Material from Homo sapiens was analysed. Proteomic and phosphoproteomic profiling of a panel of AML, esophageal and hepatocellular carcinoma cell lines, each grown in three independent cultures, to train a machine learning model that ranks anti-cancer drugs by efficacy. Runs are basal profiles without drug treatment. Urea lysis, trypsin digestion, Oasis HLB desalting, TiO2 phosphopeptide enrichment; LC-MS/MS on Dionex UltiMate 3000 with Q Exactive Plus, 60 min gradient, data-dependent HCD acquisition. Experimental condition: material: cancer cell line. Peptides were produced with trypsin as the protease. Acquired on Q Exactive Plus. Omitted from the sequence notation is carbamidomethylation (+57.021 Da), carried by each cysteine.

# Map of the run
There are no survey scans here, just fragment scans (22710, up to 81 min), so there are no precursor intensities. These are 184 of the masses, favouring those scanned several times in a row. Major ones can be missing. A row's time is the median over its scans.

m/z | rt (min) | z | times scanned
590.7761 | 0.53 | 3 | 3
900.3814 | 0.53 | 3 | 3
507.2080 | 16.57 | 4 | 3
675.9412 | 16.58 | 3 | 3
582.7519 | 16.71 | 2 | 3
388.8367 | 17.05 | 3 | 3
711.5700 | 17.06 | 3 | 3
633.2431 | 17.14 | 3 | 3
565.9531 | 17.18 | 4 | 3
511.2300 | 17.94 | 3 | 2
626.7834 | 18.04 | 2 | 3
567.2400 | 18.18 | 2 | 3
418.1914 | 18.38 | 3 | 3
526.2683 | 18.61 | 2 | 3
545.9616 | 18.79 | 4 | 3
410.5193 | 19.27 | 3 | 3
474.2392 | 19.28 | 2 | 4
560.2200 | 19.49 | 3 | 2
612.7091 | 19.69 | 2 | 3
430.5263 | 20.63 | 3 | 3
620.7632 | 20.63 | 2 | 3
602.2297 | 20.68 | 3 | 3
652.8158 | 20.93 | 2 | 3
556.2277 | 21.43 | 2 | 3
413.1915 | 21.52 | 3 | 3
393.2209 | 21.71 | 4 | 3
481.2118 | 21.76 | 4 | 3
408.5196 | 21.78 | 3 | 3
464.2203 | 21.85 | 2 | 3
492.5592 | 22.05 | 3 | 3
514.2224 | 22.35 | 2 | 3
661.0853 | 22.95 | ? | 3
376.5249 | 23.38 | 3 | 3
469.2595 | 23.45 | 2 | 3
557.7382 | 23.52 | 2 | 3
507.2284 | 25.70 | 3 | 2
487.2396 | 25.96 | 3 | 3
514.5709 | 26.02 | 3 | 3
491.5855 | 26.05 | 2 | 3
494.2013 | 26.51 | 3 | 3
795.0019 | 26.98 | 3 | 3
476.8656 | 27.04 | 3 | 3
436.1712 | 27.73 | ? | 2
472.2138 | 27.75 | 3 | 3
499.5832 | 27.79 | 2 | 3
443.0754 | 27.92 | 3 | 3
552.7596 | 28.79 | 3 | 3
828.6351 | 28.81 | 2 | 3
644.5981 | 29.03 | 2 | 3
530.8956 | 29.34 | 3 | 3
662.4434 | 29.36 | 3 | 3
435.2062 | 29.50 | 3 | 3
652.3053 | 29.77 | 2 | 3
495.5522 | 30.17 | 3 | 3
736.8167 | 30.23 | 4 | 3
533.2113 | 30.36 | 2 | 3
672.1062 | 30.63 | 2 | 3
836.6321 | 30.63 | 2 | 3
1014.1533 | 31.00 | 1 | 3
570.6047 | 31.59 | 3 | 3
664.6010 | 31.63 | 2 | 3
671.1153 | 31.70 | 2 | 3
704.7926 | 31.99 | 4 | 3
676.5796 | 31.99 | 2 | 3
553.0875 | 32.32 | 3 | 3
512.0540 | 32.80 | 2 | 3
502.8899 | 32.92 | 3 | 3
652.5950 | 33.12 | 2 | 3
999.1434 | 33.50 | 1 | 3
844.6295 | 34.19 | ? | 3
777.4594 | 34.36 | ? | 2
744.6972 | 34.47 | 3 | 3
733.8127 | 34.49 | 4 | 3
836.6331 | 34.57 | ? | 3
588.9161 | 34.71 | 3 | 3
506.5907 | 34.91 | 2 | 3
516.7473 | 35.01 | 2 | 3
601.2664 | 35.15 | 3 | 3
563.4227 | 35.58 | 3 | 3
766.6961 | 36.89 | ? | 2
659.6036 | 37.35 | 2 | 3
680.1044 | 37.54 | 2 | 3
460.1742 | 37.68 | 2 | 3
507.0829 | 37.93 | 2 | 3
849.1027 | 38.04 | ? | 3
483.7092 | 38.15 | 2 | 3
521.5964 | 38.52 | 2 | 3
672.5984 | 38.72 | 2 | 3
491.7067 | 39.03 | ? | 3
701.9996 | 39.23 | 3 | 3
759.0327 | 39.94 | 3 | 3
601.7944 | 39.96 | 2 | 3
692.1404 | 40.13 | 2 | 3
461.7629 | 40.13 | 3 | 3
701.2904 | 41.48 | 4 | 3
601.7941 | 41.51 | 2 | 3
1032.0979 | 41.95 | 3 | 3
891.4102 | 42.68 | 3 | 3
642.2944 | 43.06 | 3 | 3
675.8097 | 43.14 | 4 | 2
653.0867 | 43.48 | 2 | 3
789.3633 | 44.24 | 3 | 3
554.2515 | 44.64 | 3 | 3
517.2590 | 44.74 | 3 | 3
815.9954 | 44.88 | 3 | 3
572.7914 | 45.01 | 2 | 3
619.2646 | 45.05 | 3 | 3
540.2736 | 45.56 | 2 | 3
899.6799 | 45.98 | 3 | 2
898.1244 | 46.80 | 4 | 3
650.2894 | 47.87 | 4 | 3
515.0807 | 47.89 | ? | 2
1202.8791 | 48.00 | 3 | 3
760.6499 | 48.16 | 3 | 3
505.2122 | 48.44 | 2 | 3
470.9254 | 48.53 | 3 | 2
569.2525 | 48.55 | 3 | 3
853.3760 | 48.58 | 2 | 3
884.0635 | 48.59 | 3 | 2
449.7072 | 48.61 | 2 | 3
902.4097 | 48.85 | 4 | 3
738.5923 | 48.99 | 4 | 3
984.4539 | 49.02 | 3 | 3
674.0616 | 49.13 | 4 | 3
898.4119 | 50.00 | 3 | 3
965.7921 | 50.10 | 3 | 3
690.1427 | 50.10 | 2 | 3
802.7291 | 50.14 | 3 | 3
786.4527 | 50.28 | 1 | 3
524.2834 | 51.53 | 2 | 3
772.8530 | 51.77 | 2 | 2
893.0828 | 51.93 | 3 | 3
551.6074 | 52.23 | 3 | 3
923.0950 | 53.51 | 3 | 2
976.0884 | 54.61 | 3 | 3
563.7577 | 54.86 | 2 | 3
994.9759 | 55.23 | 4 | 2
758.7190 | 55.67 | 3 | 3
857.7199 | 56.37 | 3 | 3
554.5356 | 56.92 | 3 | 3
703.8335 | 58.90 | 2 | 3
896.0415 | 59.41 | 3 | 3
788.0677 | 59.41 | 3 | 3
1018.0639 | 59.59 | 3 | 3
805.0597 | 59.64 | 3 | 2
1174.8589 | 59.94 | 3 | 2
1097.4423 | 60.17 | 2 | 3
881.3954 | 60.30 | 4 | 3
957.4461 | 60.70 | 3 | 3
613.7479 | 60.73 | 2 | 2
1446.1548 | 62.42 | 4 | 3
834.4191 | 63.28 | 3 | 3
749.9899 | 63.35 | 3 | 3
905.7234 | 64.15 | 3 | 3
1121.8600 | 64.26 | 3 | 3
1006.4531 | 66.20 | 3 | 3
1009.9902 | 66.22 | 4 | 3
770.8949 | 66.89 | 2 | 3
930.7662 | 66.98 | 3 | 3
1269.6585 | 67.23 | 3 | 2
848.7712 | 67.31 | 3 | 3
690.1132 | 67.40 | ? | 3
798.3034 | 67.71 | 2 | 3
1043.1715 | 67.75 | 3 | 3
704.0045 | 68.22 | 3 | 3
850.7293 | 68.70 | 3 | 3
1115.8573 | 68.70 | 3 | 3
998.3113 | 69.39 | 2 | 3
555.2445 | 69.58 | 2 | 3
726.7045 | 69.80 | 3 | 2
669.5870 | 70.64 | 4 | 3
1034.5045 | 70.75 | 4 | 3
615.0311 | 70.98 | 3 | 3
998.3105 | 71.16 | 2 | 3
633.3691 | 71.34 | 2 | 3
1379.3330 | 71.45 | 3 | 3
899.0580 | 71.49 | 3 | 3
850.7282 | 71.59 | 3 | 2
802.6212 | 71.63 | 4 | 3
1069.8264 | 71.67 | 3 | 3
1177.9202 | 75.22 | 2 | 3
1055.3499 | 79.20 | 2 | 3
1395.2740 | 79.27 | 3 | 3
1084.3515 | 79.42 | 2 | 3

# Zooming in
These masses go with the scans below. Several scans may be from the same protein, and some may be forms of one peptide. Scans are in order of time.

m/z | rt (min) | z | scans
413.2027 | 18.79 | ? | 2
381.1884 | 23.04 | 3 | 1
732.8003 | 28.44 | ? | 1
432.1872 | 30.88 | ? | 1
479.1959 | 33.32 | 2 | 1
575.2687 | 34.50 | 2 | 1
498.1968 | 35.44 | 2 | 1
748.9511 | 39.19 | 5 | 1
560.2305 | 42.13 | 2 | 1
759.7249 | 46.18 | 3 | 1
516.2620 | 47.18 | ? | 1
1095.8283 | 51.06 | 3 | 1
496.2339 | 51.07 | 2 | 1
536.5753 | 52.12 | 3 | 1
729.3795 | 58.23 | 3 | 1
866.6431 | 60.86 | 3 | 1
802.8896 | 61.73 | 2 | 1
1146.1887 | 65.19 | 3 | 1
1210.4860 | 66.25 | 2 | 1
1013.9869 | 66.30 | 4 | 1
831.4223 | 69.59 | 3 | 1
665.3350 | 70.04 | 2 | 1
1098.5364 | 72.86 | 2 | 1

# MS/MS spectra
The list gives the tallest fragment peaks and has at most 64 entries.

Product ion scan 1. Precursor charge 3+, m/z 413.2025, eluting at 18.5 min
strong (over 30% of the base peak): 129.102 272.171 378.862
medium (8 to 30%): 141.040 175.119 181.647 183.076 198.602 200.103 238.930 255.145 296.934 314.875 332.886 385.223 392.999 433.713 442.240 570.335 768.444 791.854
Labelled peaks:
y1	175.119
y2	272.171
y7(2+)	433.713
b2	200.103
y2-17	255.145
y4-98	442.240
y5-98	570.335
y7-98	768.444
b2-17	183.076
Best candidate: AQTAPTKTS[Phospho]PR (high, 85%) or AQTAPTKT[Phospho]SPR (very low, 10%)
Protein: E3 ubiquitin-protein ligase TRIP12 (TRIP12, Q14669)

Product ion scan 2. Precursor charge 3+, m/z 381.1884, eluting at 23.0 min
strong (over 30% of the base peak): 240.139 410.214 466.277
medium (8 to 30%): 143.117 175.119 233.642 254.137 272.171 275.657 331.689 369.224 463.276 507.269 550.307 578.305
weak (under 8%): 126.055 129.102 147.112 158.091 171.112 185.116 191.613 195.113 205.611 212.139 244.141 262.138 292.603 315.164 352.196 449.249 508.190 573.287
Labelled peaks:
y1	175.119
y2	272.171
y3	369.224
y3(2+)	185.116
y4	466.277
y4(2+)	233.642
b2	244.141
b4	508.190
y1-17	158.091
y3-17	352.196
y4-17	449.249
b4-98	410.214
b4-98(2+)	205.611
b5-98	507.269
b5-98(2+)	254.137
b6-98	578.305
internal PP	195.113
Best candidate: RSPS[Phospho]PAPPPR (high, 90%) or RS[Phospho]PSPAPPPR (very low, 10%)
Protein: Serine/arginine repetitive matrix protein 1 (SRRM1, Q8IYB3)

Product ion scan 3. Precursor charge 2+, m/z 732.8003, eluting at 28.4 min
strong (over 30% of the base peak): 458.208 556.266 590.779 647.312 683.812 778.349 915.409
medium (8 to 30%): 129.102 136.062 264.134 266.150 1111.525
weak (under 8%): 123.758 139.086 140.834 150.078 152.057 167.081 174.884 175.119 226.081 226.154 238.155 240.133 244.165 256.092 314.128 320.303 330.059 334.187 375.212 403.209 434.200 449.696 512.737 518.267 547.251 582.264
Labelled peaks:
y1	175.119
y4	518.267
y5	647.312
y6	778.349
y7	915.409
y7(2+)	458.208
y9	1111.525
y9(2+)	556.266
y7-17(2+)	449.696
y10-98(2+)	590.779
b3-98	256.092
precursor-98(2+)	683.812
internal PVH	334.187
Best candidate: ADS[Phospho]PVHMEQQSR (very high, 99%)
Protein: Mediator of RNA polymerase II transcription subunit 26 (MED26, O95402)

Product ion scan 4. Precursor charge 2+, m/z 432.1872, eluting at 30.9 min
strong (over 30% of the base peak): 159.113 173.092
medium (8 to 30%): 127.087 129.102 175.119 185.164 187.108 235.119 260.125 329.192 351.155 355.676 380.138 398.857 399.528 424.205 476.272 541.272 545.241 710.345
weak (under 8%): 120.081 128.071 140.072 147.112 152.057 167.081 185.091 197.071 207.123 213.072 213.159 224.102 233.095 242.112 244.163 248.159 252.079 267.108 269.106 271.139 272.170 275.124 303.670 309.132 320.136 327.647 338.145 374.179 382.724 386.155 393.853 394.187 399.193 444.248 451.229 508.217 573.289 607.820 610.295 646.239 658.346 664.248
Labelled peaks: none
Best candidate: none found

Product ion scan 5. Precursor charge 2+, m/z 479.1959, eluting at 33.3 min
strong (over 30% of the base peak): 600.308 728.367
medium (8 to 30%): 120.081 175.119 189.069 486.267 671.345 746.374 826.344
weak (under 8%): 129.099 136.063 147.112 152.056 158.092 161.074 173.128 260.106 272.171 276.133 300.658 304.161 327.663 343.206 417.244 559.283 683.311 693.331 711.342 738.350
Labelled peaks:
y1	175.119
y2	304.161
y3	417.244
y7	826.344
b2	189.069
b3	260.106
y1-17	158.092
y4-98	486.267
y5-98	600.308
y5-98(2+)	300.658
y6-98	671.345
y7-98	728.367
a2	161.074
Best candidate: MGANS[Phospho]LER (very high, 99%)
Protein: Heterogeneous nuclear ribonucleoprotein M (HNRNPM, P52272)

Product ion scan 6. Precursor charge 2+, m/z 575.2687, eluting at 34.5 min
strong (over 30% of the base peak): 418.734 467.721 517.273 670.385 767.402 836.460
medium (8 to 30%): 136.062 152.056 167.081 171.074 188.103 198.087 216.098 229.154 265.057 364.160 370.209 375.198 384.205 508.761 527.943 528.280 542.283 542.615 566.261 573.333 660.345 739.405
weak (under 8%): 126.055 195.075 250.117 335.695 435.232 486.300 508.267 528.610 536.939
Labelled peaks:
y2	229.154
y4	486.300
y5	573.333
y6	670.385
y6(2+)	335.695
y8(2+)	467.721
b2	216.098
y7-98	739.405
y7-98(2+)	370.209
y8-98	836.460
y8-98(2+)	418.734
b2-18	198.087
a2	188.103
precursor-18(2+)	566.261
internal PS[Phospho]	265.057
Best candidate: QSPS[Phospho]PSTRPI (very high, 99%)
Protein: Serine/arginine repetitive matrix protein 1 (SRRM1, Q8IYB3)

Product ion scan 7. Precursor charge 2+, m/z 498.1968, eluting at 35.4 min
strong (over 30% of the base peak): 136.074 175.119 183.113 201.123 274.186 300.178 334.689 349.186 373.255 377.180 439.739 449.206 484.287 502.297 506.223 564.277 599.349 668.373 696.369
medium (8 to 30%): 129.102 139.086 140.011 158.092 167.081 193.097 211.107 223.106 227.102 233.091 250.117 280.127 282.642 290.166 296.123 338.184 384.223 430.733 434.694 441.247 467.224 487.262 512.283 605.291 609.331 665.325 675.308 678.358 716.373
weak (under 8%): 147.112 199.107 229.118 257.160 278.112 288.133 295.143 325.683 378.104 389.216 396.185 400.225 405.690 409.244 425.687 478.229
Labelled peaks:
y1	175.119
y2	338.184
y3	467.224
y4	564.277
y4(2+)	282.642
y5	665.325
y1-17	158.092
y6-18(2+)	405.690
b2-98	233.091
a1	140.011
precursor-98(2+)	449.206
immonium Y	136.074
Best candidate: S[Phospho]YTPEYR (very high, 98%)
Protein: Transformer-2 protein homolog alpha (TRA2A, Q13595)

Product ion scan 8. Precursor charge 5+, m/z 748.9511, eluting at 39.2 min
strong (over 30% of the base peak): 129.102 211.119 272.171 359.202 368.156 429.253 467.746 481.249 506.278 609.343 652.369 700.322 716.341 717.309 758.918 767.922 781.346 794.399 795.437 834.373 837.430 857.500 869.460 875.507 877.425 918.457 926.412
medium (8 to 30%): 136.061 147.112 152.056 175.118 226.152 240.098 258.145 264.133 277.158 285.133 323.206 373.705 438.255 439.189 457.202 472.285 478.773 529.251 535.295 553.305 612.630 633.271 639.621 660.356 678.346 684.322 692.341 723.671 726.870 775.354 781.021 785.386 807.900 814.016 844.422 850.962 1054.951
Labelled peaks:
y1	175.118
y2	272.171
y3	359.202
y5	553.305
y5(2+)	277.158
y8	875.507
y8(2+)	438.255
y15(2+)	767.922
y5-18	535.295
y8-18	857.500
y8-18(2+)	429.253
y15-18(2+)	758.918
y17-98(2+)	850.962
b2-17	211.119
b5-98	481.249
b15-18(2+)	834.373
b19-98(2+)	1054.951
internal PPK	323.206
Best candidate: ARPSS[Phospho]PSTSWHRPASPCPS[Phospho]PGPGHTLPPKPPSPR (very low, 35%) or ARPS[Phospho]SPSTSWHRPASPCPS[Phospho]PGPGHTLPPKPPSPR (very low, 10%) or ARPSS[Phospho]PSTSWHRPAS[Phospho]PCPSPGPGHTLPPKPPSPR (very low, 10%) or something else (low, 45%)
Protein: MAP7 domain-containing protein 1 (MAP7D1, Q3KQU3), if the peptide is right

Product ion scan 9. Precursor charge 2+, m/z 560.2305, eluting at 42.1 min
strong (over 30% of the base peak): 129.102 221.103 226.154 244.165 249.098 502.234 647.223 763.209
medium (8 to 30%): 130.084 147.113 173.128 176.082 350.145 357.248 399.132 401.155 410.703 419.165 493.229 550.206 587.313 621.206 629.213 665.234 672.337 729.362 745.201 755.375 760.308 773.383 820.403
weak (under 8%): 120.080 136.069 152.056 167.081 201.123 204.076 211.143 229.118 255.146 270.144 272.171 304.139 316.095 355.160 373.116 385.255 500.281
Labelled peaks:
y1	147.113
y2	244.165
y3	357.248
b2	249.098
b3	350.145
b6	763.209
y1-18	129.102
y1-17	130.084
y2-18	226.154
y6-98	672.337
y7-98	773.383
b4-98	419.165
b5-98	550.206
b6-98	665.234
b6-18	745.201
a2	221.103
internal DL-28	201.123
internal LP	211.143
internal DL	229.118
Best candidate: [Gln->pyro-Glu]-QHTS[Phospho]MDLPK (very high, 99%)
Protein: RNA-binding protein 10 (RBM10, P98175)

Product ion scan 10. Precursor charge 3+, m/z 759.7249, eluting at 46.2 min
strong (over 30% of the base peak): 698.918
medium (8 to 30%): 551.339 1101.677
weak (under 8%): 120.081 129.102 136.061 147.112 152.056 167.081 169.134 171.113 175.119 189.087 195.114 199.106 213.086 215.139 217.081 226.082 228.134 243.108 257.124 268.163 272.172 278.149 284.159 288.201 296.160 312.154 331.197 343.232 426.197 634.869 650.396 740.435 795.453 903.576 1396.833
Labelled peaks:
y1	147.112
y3	343.232
y8	903.576
y10	1101.677
y10(2+)	551.339
y12(2+)	650.396
y13	1396.833
y13(2+)	698.918
b2	217.081
y1-18	129.102
y14-98(2+)	740.435
b3-18	312.154
b4-18	426.197
a2	189.087
internal PT-28	171.113
internal PP	195.114
internal PT	199.106
internal IN	228.134
internal NQ	243.108
internal QQ	257.124
internal PPT-18	278.149
internal PPT	296.160
Best candidate: SEINQQT[Phospho]PPTPTPRPPLPVK (high, 85%) or something else (very low, 15%)
Protein: Phosphatidylinositol 3,4,5-trisphosphate 5-phosphatase 1 (INPP5D, Q92835)

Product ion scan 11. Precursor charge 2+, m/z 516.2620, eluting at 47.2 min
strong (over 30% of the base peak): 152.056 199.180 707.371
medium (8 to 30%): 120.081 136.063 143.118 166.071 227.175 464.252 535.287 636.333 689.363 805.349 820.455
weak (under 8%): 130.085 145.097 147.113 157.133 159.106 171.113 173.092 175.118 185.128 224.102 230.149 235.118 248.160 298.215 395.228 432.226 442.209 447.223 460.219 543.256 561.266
Labelled peaks:
y1	147.113
y2	248.160
y3	395.228
y7	805.349
b2	227.175
b3	298.215
y1-17	130.085
y2-18	230.149
y4-98	464.252
y5-98	535.287
y6-98	636.333
y7-98	707.371
y8-98	820.455
a2	199.180
internal AT-28	145.097
internal LA-28	157.133
internal AT	173.092
internal LA	185.128
immonium F	120.081
Best candidate: LLATAS[Phospho]FTK (very high, 98%)
Protein: Protein ELYS (AHCTF1, Q8WYP5)

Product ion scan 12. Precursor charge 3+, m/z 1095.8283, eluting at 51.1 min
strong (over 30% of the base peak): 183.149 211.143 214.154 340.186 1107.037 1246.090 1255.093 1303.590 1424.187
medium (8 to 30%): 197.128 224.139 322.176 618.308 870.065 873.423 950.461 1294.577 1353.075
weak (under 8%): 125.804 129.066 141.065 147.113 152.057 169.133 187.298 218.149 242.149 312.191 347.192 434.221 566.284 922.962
Labelled peaks:
y1	147.113
y2	218.149
y3	347.192
y4	434.221
y6	618.308
y25(2+)	1353.075
b2	242.149
y17-98(2+)	873.423
y18-98(2+)	922.962
b2-18	224.139
b3-17	322.176
a2	214.154
internal PLE	340.186
internal PLEPE	566.284
Best candidate: QLPLEPES[Phospho]PSGQVGPRPAPPQEES[Phospho]PSSEAK (moderate, 75%) or QLPLEPESPS[Phospho]GQVGPRPAPPQEES[Phospho]PSSEAK (very low, 15%)
Protein: MAP7 domain-containing protein 1 (MAP7D1, Q3KQU3)

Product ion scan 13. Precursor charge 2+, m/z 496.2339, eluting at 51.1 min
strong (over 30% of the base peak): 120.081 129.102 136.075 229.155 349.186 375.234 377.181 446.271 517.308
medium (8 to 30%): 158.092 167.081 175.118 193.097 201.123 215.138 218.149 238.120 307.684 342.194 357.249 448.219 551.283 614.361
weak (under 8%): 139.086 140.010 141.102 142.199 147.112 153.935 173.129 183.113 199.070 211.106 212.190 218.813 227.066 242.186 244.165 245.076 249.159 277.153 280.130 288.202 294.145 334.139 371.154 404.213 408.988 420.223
Labelled peaks:
y1	175.118
y2	288.202
y3	375.234
y4	446.271
y5	517.308
y6	614.361
y6(2+)	307.684
b2	211.106
y1-17	158.092
y7-98(2+)	342.194
b2-18	193.097
b3-98	280.130
b4-98	377.181
b5-98	448.219
a2	183.113
internal SL-28	173.129
internal SL	201.123
Best candidate: [Gln->pyro-Glu]-QVS[Phospho]PAASLR (very high, 99%)
Protein: Protein TASOR 2 (TASOR2, Q5VWN6)

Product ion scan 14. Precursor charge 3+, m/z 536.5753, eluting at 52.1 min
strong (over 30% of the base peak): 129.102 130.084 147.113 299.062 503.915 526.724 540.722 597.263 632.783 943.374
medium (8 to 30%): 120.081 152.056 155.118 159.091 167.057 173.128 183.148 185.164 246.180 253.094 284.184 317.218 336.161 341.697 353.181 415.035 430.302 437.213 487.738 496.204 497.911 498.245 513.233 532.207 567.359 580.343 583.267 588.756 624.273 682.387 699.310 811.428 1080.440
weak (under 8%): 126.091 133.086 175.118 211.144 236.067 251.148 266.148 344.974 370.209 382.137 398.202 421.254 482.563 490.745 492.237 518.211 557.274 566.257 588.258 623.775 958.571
Labelled peaks:
y1	147.113
y2	246.180
y3	317.218
y4	430.302
y5	567.359
y5(2+)	284.184
y6	682.387
y6(2+)	341.697
y7	811.428
b3	382.137
y1-18	129.102
y1-17	130.084
y8-17(2+)	490.745
b4-98	398.202
b5-98	513.233
b6-98	699.310
b8-98	943.374
b9-98	1080.440
b9-98(2+)	540.722
b10-98(2+)	597.263
b11-98(2+)	632.783
a2	253.094
precursor-98(3+)	503.915
internal HL	251.148
internal HLAV	421.254
internal DHLA	437.213
immonium W	159.091
Best candidate: S[Phospho]LTNDWEDHLAVK (high, 90%) or SLT[Phospho]NDWEDHLAVK (very low, 5%)
Protein: Heat shock protein HSP 90-beta (HSP90AB1, P08238) (or a close relative)

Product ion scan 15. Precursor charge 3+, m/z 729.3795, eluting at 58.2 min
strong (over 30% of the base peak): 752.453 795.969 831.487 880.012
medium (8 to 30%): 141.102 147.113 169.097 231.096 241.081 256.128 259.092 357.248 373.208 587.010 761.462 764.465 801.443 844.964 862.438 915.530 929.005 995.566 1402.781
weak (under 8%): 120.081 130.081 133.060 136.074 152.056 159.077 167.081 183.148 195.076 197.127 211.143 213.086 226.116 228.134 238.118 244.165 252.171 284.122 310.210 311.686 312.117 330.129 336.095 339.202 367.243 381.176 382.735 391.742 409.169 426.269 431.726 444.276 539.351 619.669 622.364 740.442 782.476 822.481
Labelled peaks:
y1	147.113
y3	357.248
y7	862.438
y7(2+)	431.726
y13(2+)	801.443
y14(2+)	844.964
y16(2+)	929.005
y16(3+)	619.669
b2	259.092
b3	330.129
y4-98	426.269
y5-98	539.351
y7-98	764.465
y7-98(2+)	382.735
y13-98(2+)	752.453
y14-98(2+)	795.969
y15-98(2+)	831.487
y16-98(2+)	880.012
y17-98(2+)	915.530
b2-18	241.081
b3-18	312.117
b4-18	409.169
a2	231.096
internal AP-28	141.102
internal AS	159.077
internal AP	169.097
internal PL-28	183.148
internal PL	211.143
internal PQ	226.116
internal PAS-18	238.118
internal PAS	256.128
internal PQI	339.202
internal PLR	367.243
internal PASPLR	622.364
internal PLRPLY	740.442
immonium Y	136.074
Best candidate: EEAPASPLRPLYPQIS[Phospho]PLK (very high, 99%)
Protein: Forkhead box protein K1 (FOXK1, P85037)

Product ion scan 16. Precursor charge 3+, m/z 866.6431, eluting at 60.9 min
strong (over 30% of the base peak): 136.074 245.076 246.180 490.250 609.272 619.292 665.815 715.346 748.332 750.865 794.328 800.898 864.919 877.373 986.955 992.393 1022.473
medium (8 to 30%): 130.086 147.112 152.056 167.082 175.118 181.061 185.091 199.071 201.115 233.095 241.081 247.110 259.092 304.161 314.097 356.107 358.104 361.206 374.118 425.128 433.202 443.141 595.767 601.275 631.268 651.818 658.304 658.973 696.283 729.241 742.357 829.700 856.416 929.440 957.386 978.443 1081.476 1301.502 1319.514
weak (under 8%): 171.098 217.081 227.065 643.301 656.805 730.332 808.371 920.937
Labelled peaks:
y1	175.118
y2	304.161
y3	433.202
y5	729.241
y5-98	631.268
y6-98	794.328
y7-98	957.386
b3-18	358.104
a2	233.095
immonium Y	136.074
Best candidate: EMDESLANLS[Phospho]EDEYYS[Phospho]EEER (low, 50%) or EMDES[Phospho]LANLSEDEYYS[Phospho]EEER (low, 40%)
Protein: Lysine-specific histone demethylase 1A (KDM1A, O60341)

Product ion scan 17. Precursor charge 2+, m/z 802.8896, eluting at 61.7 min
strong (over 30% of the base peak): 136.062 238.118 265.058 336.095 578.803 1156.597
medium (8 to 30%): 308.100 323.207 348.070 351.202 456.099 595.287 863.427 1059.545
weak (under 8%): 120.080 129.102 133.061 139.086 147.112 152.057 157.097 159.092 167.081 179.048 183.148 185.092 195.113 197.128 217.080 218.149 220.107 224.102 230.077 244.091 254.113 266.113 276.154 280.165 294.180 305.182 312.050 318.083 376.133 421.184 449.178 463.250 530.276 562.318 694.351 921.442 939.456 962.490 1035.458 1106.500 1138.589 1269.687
Labelled peaks:
y1	147.112
y2	218.149
y3	305.182
y5	463.250
y6	562.318
y8	863.427
y9	962.490
y10	1059.545
y10(2+)	530.276
y11	1156.597
y11(2+)	578.803
y12	1269.687
b2	265.058
b3	336.095
b4	449.178
y1-18	129.102
y11-18	1138.589
b2-98	167.081
b3-98	238.118
b3-18	318.083
b4-98	351.202
a3	308.100
a4	421.184
internal PP	195.113
internal PV	197.128
internal PPV	294.180
internal PPVWD	595.287
internal PPVWDV	694.351
immonium W	159.092
Best candidate: S[Phospho]PALPPVWDVSASAK (very high, 99%)
Protein: Homeobox protein DLX-6 (DLX6, P56179)

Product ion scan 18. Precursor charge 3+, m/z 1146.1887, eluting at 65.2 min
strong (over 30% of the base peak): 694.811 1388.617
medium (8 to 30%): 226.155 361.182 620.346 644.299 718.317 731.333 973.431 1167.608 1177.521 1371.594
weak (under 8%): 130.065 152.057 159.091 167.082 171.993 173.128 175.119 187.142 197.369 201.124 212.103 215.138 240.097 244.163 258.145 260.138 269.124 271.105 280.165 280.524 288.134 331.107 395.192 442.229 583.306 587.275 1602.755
Labelled peaks:
y1	175.119
y3	361.182
y5	587.275
y6	644.299
y7	731.333
y10	973.431
y12	1177.521
y14	1388.617
y14(2+)	694.811
y16	1602.755
b2	288.134
y14-17	1371.594
a2	260.138
internal LS-28	173.128
internal TL-28	187.142
internal LS	201.124
internal PN	212.103
internal TL	215.138
internal PK	226.155
internal SGL	258.145
internal PNG	269.124
internal PDSGLL	583.306
internal PKS[Phospho]PLD	718.317
immonium W	159.091
Best candidate: WTPKS[Phospho]PLDPDSGLLSCTLPNGFGGQSGPEGER (moderate, 70%) or WTPKSPLDPDS[Phospho]GLLSCTLPNGFGGQSGPEGER (very low, 10%) or WTPKSPLDPDSGLLS[Phospho]CTLPNGFGGQSGPEGER (very low, 10%)
Protein: Sentrin-specific protease 3 (SENP3, Q9H4L4)

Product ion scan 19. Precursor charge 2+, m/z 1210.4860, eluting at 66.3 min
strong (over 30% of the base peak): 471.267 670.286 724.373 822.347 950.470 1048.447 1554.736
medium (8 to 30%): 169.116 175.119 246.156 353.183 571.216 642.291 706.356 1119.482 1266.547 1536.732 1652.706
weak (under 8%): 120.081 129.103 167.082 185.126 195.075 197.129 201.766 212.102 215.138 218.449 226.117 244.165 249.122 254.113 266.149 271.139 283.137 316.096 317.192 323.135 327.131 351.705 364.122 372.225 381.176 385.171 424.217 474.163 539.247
Labelled peaks:
y1	175.119
y2	246.156
y3	317.192
y5	471.267
y8	822.347
y10	1048.447
y11	1119.482
y12	1266.547
y16	1652.706
y8-98	724.373
y10-98	950.470
y16-98	1554.736
b5-98	474.163
b6-98	571.216
b7-98	670.286
internal PV	197.129
internal PGA	226.117
immonium F	120.081
Best candidate: SAMDS[Phospho]PVPASMFAPEPSS[Phospho]PGAAR (low, 60%) or S[Phospho]AMDSPVPASMFAPEPSS[Phospho]PGAAR (very low, 30%) or SAMDS[Phospho]PVPASMFAPEPS[Phospho]SPGAAR (very low, 5%)
Protein: GTP-binding protein 1 (GTPBP1, O00178)

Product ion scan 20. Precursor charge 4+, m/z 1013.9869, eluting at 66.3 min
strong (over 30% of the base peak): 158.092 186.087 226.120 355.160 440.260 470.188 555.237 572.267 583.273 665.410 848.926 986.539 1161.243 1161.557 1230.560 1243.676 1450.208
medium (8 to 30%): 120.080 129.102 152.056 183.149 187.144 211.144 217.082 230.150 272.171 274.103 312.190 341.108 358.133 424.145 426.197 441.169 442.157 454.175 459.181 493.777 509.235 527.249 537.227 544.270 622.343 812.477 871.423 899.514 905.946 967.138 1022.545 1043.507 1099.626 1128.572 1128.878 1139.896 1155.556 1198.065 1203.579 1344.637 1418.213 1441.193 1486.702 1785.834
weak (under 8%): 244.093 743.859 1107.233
Labelled peaks:
y2	272.171
y4	440.260
y6	665.410
y7	812.477
y8	899.514
y9	986.539
y9(2+)	493.777
y10	1099.626
y12	1243.676
y12(2+)	622.343
y13	1486.702
y13(2+)	743.859
y15(2+)	848.926
y16(2+)	905.946
y21(2+)	1230.560
y25(2+)	1450.208
y25(3+)	967.138
y29(3+)	1128.878
y30(3+)	1161.243
b2	186.087
b4	358.133
b5	459.181
b6	572.267
y25-64(2+)	1418.213
y25-18(2+)	1441.193
b4-17	341.108
b5-18	441.169
b5-17	442.157
b6-17	555.237
a2	158.092
a6	544.270
internal LP-28	183.149
internal LP	211.144
internal DT	217.082
internal PQ	226.120
internal TK	230.150
internal EN	244.093
internal GDT	274.103
internal TLP	312.190
internal PQE	355.160
internal PLY[Phospho]	454.175
internal PQED	470.188
internal PQEDL	583.273
immonium F	120.080
Best candidate: NAGDTLPQEDLPLTKPEM[Oxidation]FENPLY[Phospho]GSLSSFPKPAPR (very high, 99%)
Protein: Phosphatidylinositol 3,4,5-trisphosphate 5-phosphatase 1 (INPP5D, Q92835)

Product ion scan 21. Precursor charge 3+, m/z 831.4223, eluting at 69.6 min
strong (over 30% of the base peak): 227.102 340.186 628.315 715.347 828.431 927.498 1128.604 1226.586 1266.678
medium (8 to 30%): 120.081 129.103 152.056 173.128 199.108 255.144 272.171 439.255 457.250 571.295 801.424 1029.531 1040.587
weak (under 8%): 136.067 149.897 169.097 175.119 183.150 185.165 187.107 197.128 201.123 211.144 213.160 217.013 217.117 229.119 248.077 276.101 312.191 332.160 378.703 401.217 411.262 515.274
Labelled peaks:
y1	175.119
y2	272.171
y4	457.250
y5	571.295
y6	628.315
y7	715.347
y8	828.431
y9	927.498
y10	1040.587
y12	1266.678
b11	1226.586
y2-17	255.144
b8-98	801.424
b8-98(2+)	401.217
b10-98	1029.531
b10-98(2+)	515.274
b11-98	1128.604
internal IS-28	173.128
internal IV-28	185.165
internal VP	197.128
internal PE-28	199.108
internal IS	201.123
internal IV	213.160
internal PE	227.102
internal LD	229.119
internal PEI	340.186
internal VPEI	439.255
immonium F	120.081
Best candidate: KTAS[Phospho]FGNILDVPEIVISGNGQPR (moderate, 65%) or KT[Phospho]ASFGNILDVPEIVISGNGQPR (very low, 35%)
Protein: Mitogen-activated protein kinase kinase kinase 7 (MAP3K7, O43318)

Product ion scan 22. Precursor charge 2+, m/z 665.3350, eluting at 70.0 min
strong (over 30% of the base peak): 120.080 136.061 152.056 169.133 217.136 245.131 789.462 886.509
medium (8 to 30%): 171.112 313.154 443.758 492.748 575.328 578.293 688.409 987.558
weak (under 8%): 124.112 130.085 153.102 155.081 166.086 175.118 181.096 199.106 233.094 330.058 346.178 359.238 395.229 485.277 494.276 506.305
Labelled peaks:
y1	175.118
y3	359.238
y4	506.305
y8(2+)	492.748
b2	245.131
b3	346.178
y5-98	575.328
y6-98	688.409
y7-98	789.462
y7-98(2+)	395.229
y8-98	886.509
y8-98(2+)	443.758
y9-98	987.558
a2	217.136
internal TP-28	171.112
internal TP-18	181.096
internal TP	199.106
internal MT	233.094
immonium F	120.080
Best candidate: LMTPTLS[Phospho]FLAR (very high, 99%)
Protein: MAP7 domain-containing protein 1 (MAP7D1, Q3KQU3)

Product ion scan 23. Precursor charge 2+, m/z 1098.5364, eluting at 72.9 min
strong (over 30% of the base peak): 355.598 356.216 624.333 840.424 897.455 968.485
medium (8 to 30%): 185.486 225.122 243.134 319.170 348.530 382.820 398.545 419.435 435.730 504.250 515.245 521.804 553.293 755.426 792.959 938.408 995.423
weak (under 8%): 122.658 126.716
Labelled peaks:
y3	319.170
y6	504.250
y10	938.408
y11	995.423
b2	243.134
b3	356.216
b7	755.426
y10-98	840.424
y11-98	897.455
y12-98	968.485
b2-18	225.122
b5-18	553.293
b6-18	624.333
Best candidate: [Acetyl]-SLLQSALDFLAGPGS[Phospho]LGGASGR (high, 90%)
Protein: Cyclin-G-associated kinase (GAK, O14976)

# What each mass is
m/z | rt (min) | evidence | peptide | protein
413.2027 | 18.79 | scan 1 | AQTAPTKTS[Phospho]PR (site uncertain) | TRIP12
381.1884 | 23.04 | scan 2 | RSPS[Phospho]PAPPPR (site uncertain) | SRRM1
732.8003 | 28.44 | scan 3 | ADS[Phospho]PVHMEQQSR | MED26
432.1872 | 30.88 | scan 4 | unknown | -
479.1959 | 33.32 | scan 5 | MGANS[Phospho]LER | HNRNPM
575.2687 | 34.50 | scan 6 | QSPS[Phospho]PSTRPI | SRRM1
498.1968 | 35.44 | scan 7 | S[Phospho]YTPEYR | TRA2A
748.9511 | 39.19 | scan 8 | ARPSS[Phospho]PSTSWHRPASPCPS[Phospho]PGPGHTLPPKPPSPR (only a guess) | MAP7D1, if the peptide is right
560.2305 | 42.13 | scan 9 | [Gln->pyro-Glu]-QHTS[Phospho]MDLPK | RBM10
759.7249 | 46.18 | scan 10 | SEINQQT[Phospho]PPTPTPRPPLPVK | INPP5D
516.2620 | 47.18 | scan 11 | LLATAS[Phospho]FTK | AHCTF1
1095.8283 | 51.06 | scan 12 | QLPLEPES[Phospho]PSGQVGPRPAPPQEES[Phospho]PSSEAK (site uncertain) | MAP7D1
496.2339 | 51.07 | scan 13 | [Gln->pyro-Glu]-QVS[Phospho]PAASLR | TASOR2
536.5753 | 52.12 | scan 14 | S[Phospho]LTNDWEDHLAVK (site uncertain) | HSP90AB1 (or a close relative)
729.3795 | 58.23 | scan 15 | EEAPASPLRPLYPQIS[Phospho]PLK | FOXK1
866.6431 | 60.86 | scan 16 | EMDESLANLS[Phospho]EDEYYS[Phospho]EEER (site uncertain) | KDM1A
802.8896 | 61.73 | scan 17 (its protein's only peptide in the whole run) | S[Phospho]PALPPVWDVSASAK | DLX6 (rests on one peptide)
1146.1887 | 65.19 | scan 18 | WTPKS[Phospho]PLDPDSGLLSCTLPNGFGGQSGPEGER (site uncertain) | SENP3
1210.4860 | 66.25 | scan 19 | SAMDS[Phospho]PVPASMFAPEPSS[Phospho]PGAAR (site uncertain) | GTPBP1
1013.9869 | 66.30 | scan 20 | NAGDTLPQEDLPLTKPEM[Oxidation]FENPLY[Phospho]GSLSSFPKPAPR | INPP5D
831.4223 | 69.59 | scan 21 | KTAS[Phospho]FGNILDVPEIVISGNGQPR (site uncertain) | MAP3K7
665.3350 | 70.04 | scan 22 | LMTPTLS[Phospho]FLAR | MAP7D1
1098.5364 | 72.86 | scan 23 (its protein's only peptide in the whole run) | [Acetyl]-SLLQSALDFLAGPGS[Phospho]LGGASGR | GAK (rests on one peptide)

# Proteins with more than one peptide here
- Scans 2 and 6: 2 peptides of Serine/arginine repetitive matrix protein 1 (SRRM1, Q8IYB3). These scans cover residues 559-568 and 712-721 of its 904 residues.
- Scans 10 and 20: 2 peptides of Phosphatidylinositol 3,4,5-trisphosphate 5-phosphatase 1 (INPP5D, Q92835). These scans cover residues 999-1034 and 1127-1146 of its 1189 residues.
- Scans 12 and 22: 2 peptides of MAP7 domain-containing protein 1 (MAP7D1, Q3KQU3). These scans cover residues 63-92 and 300-310 of its 841 residues. Scan 8 may belong here too.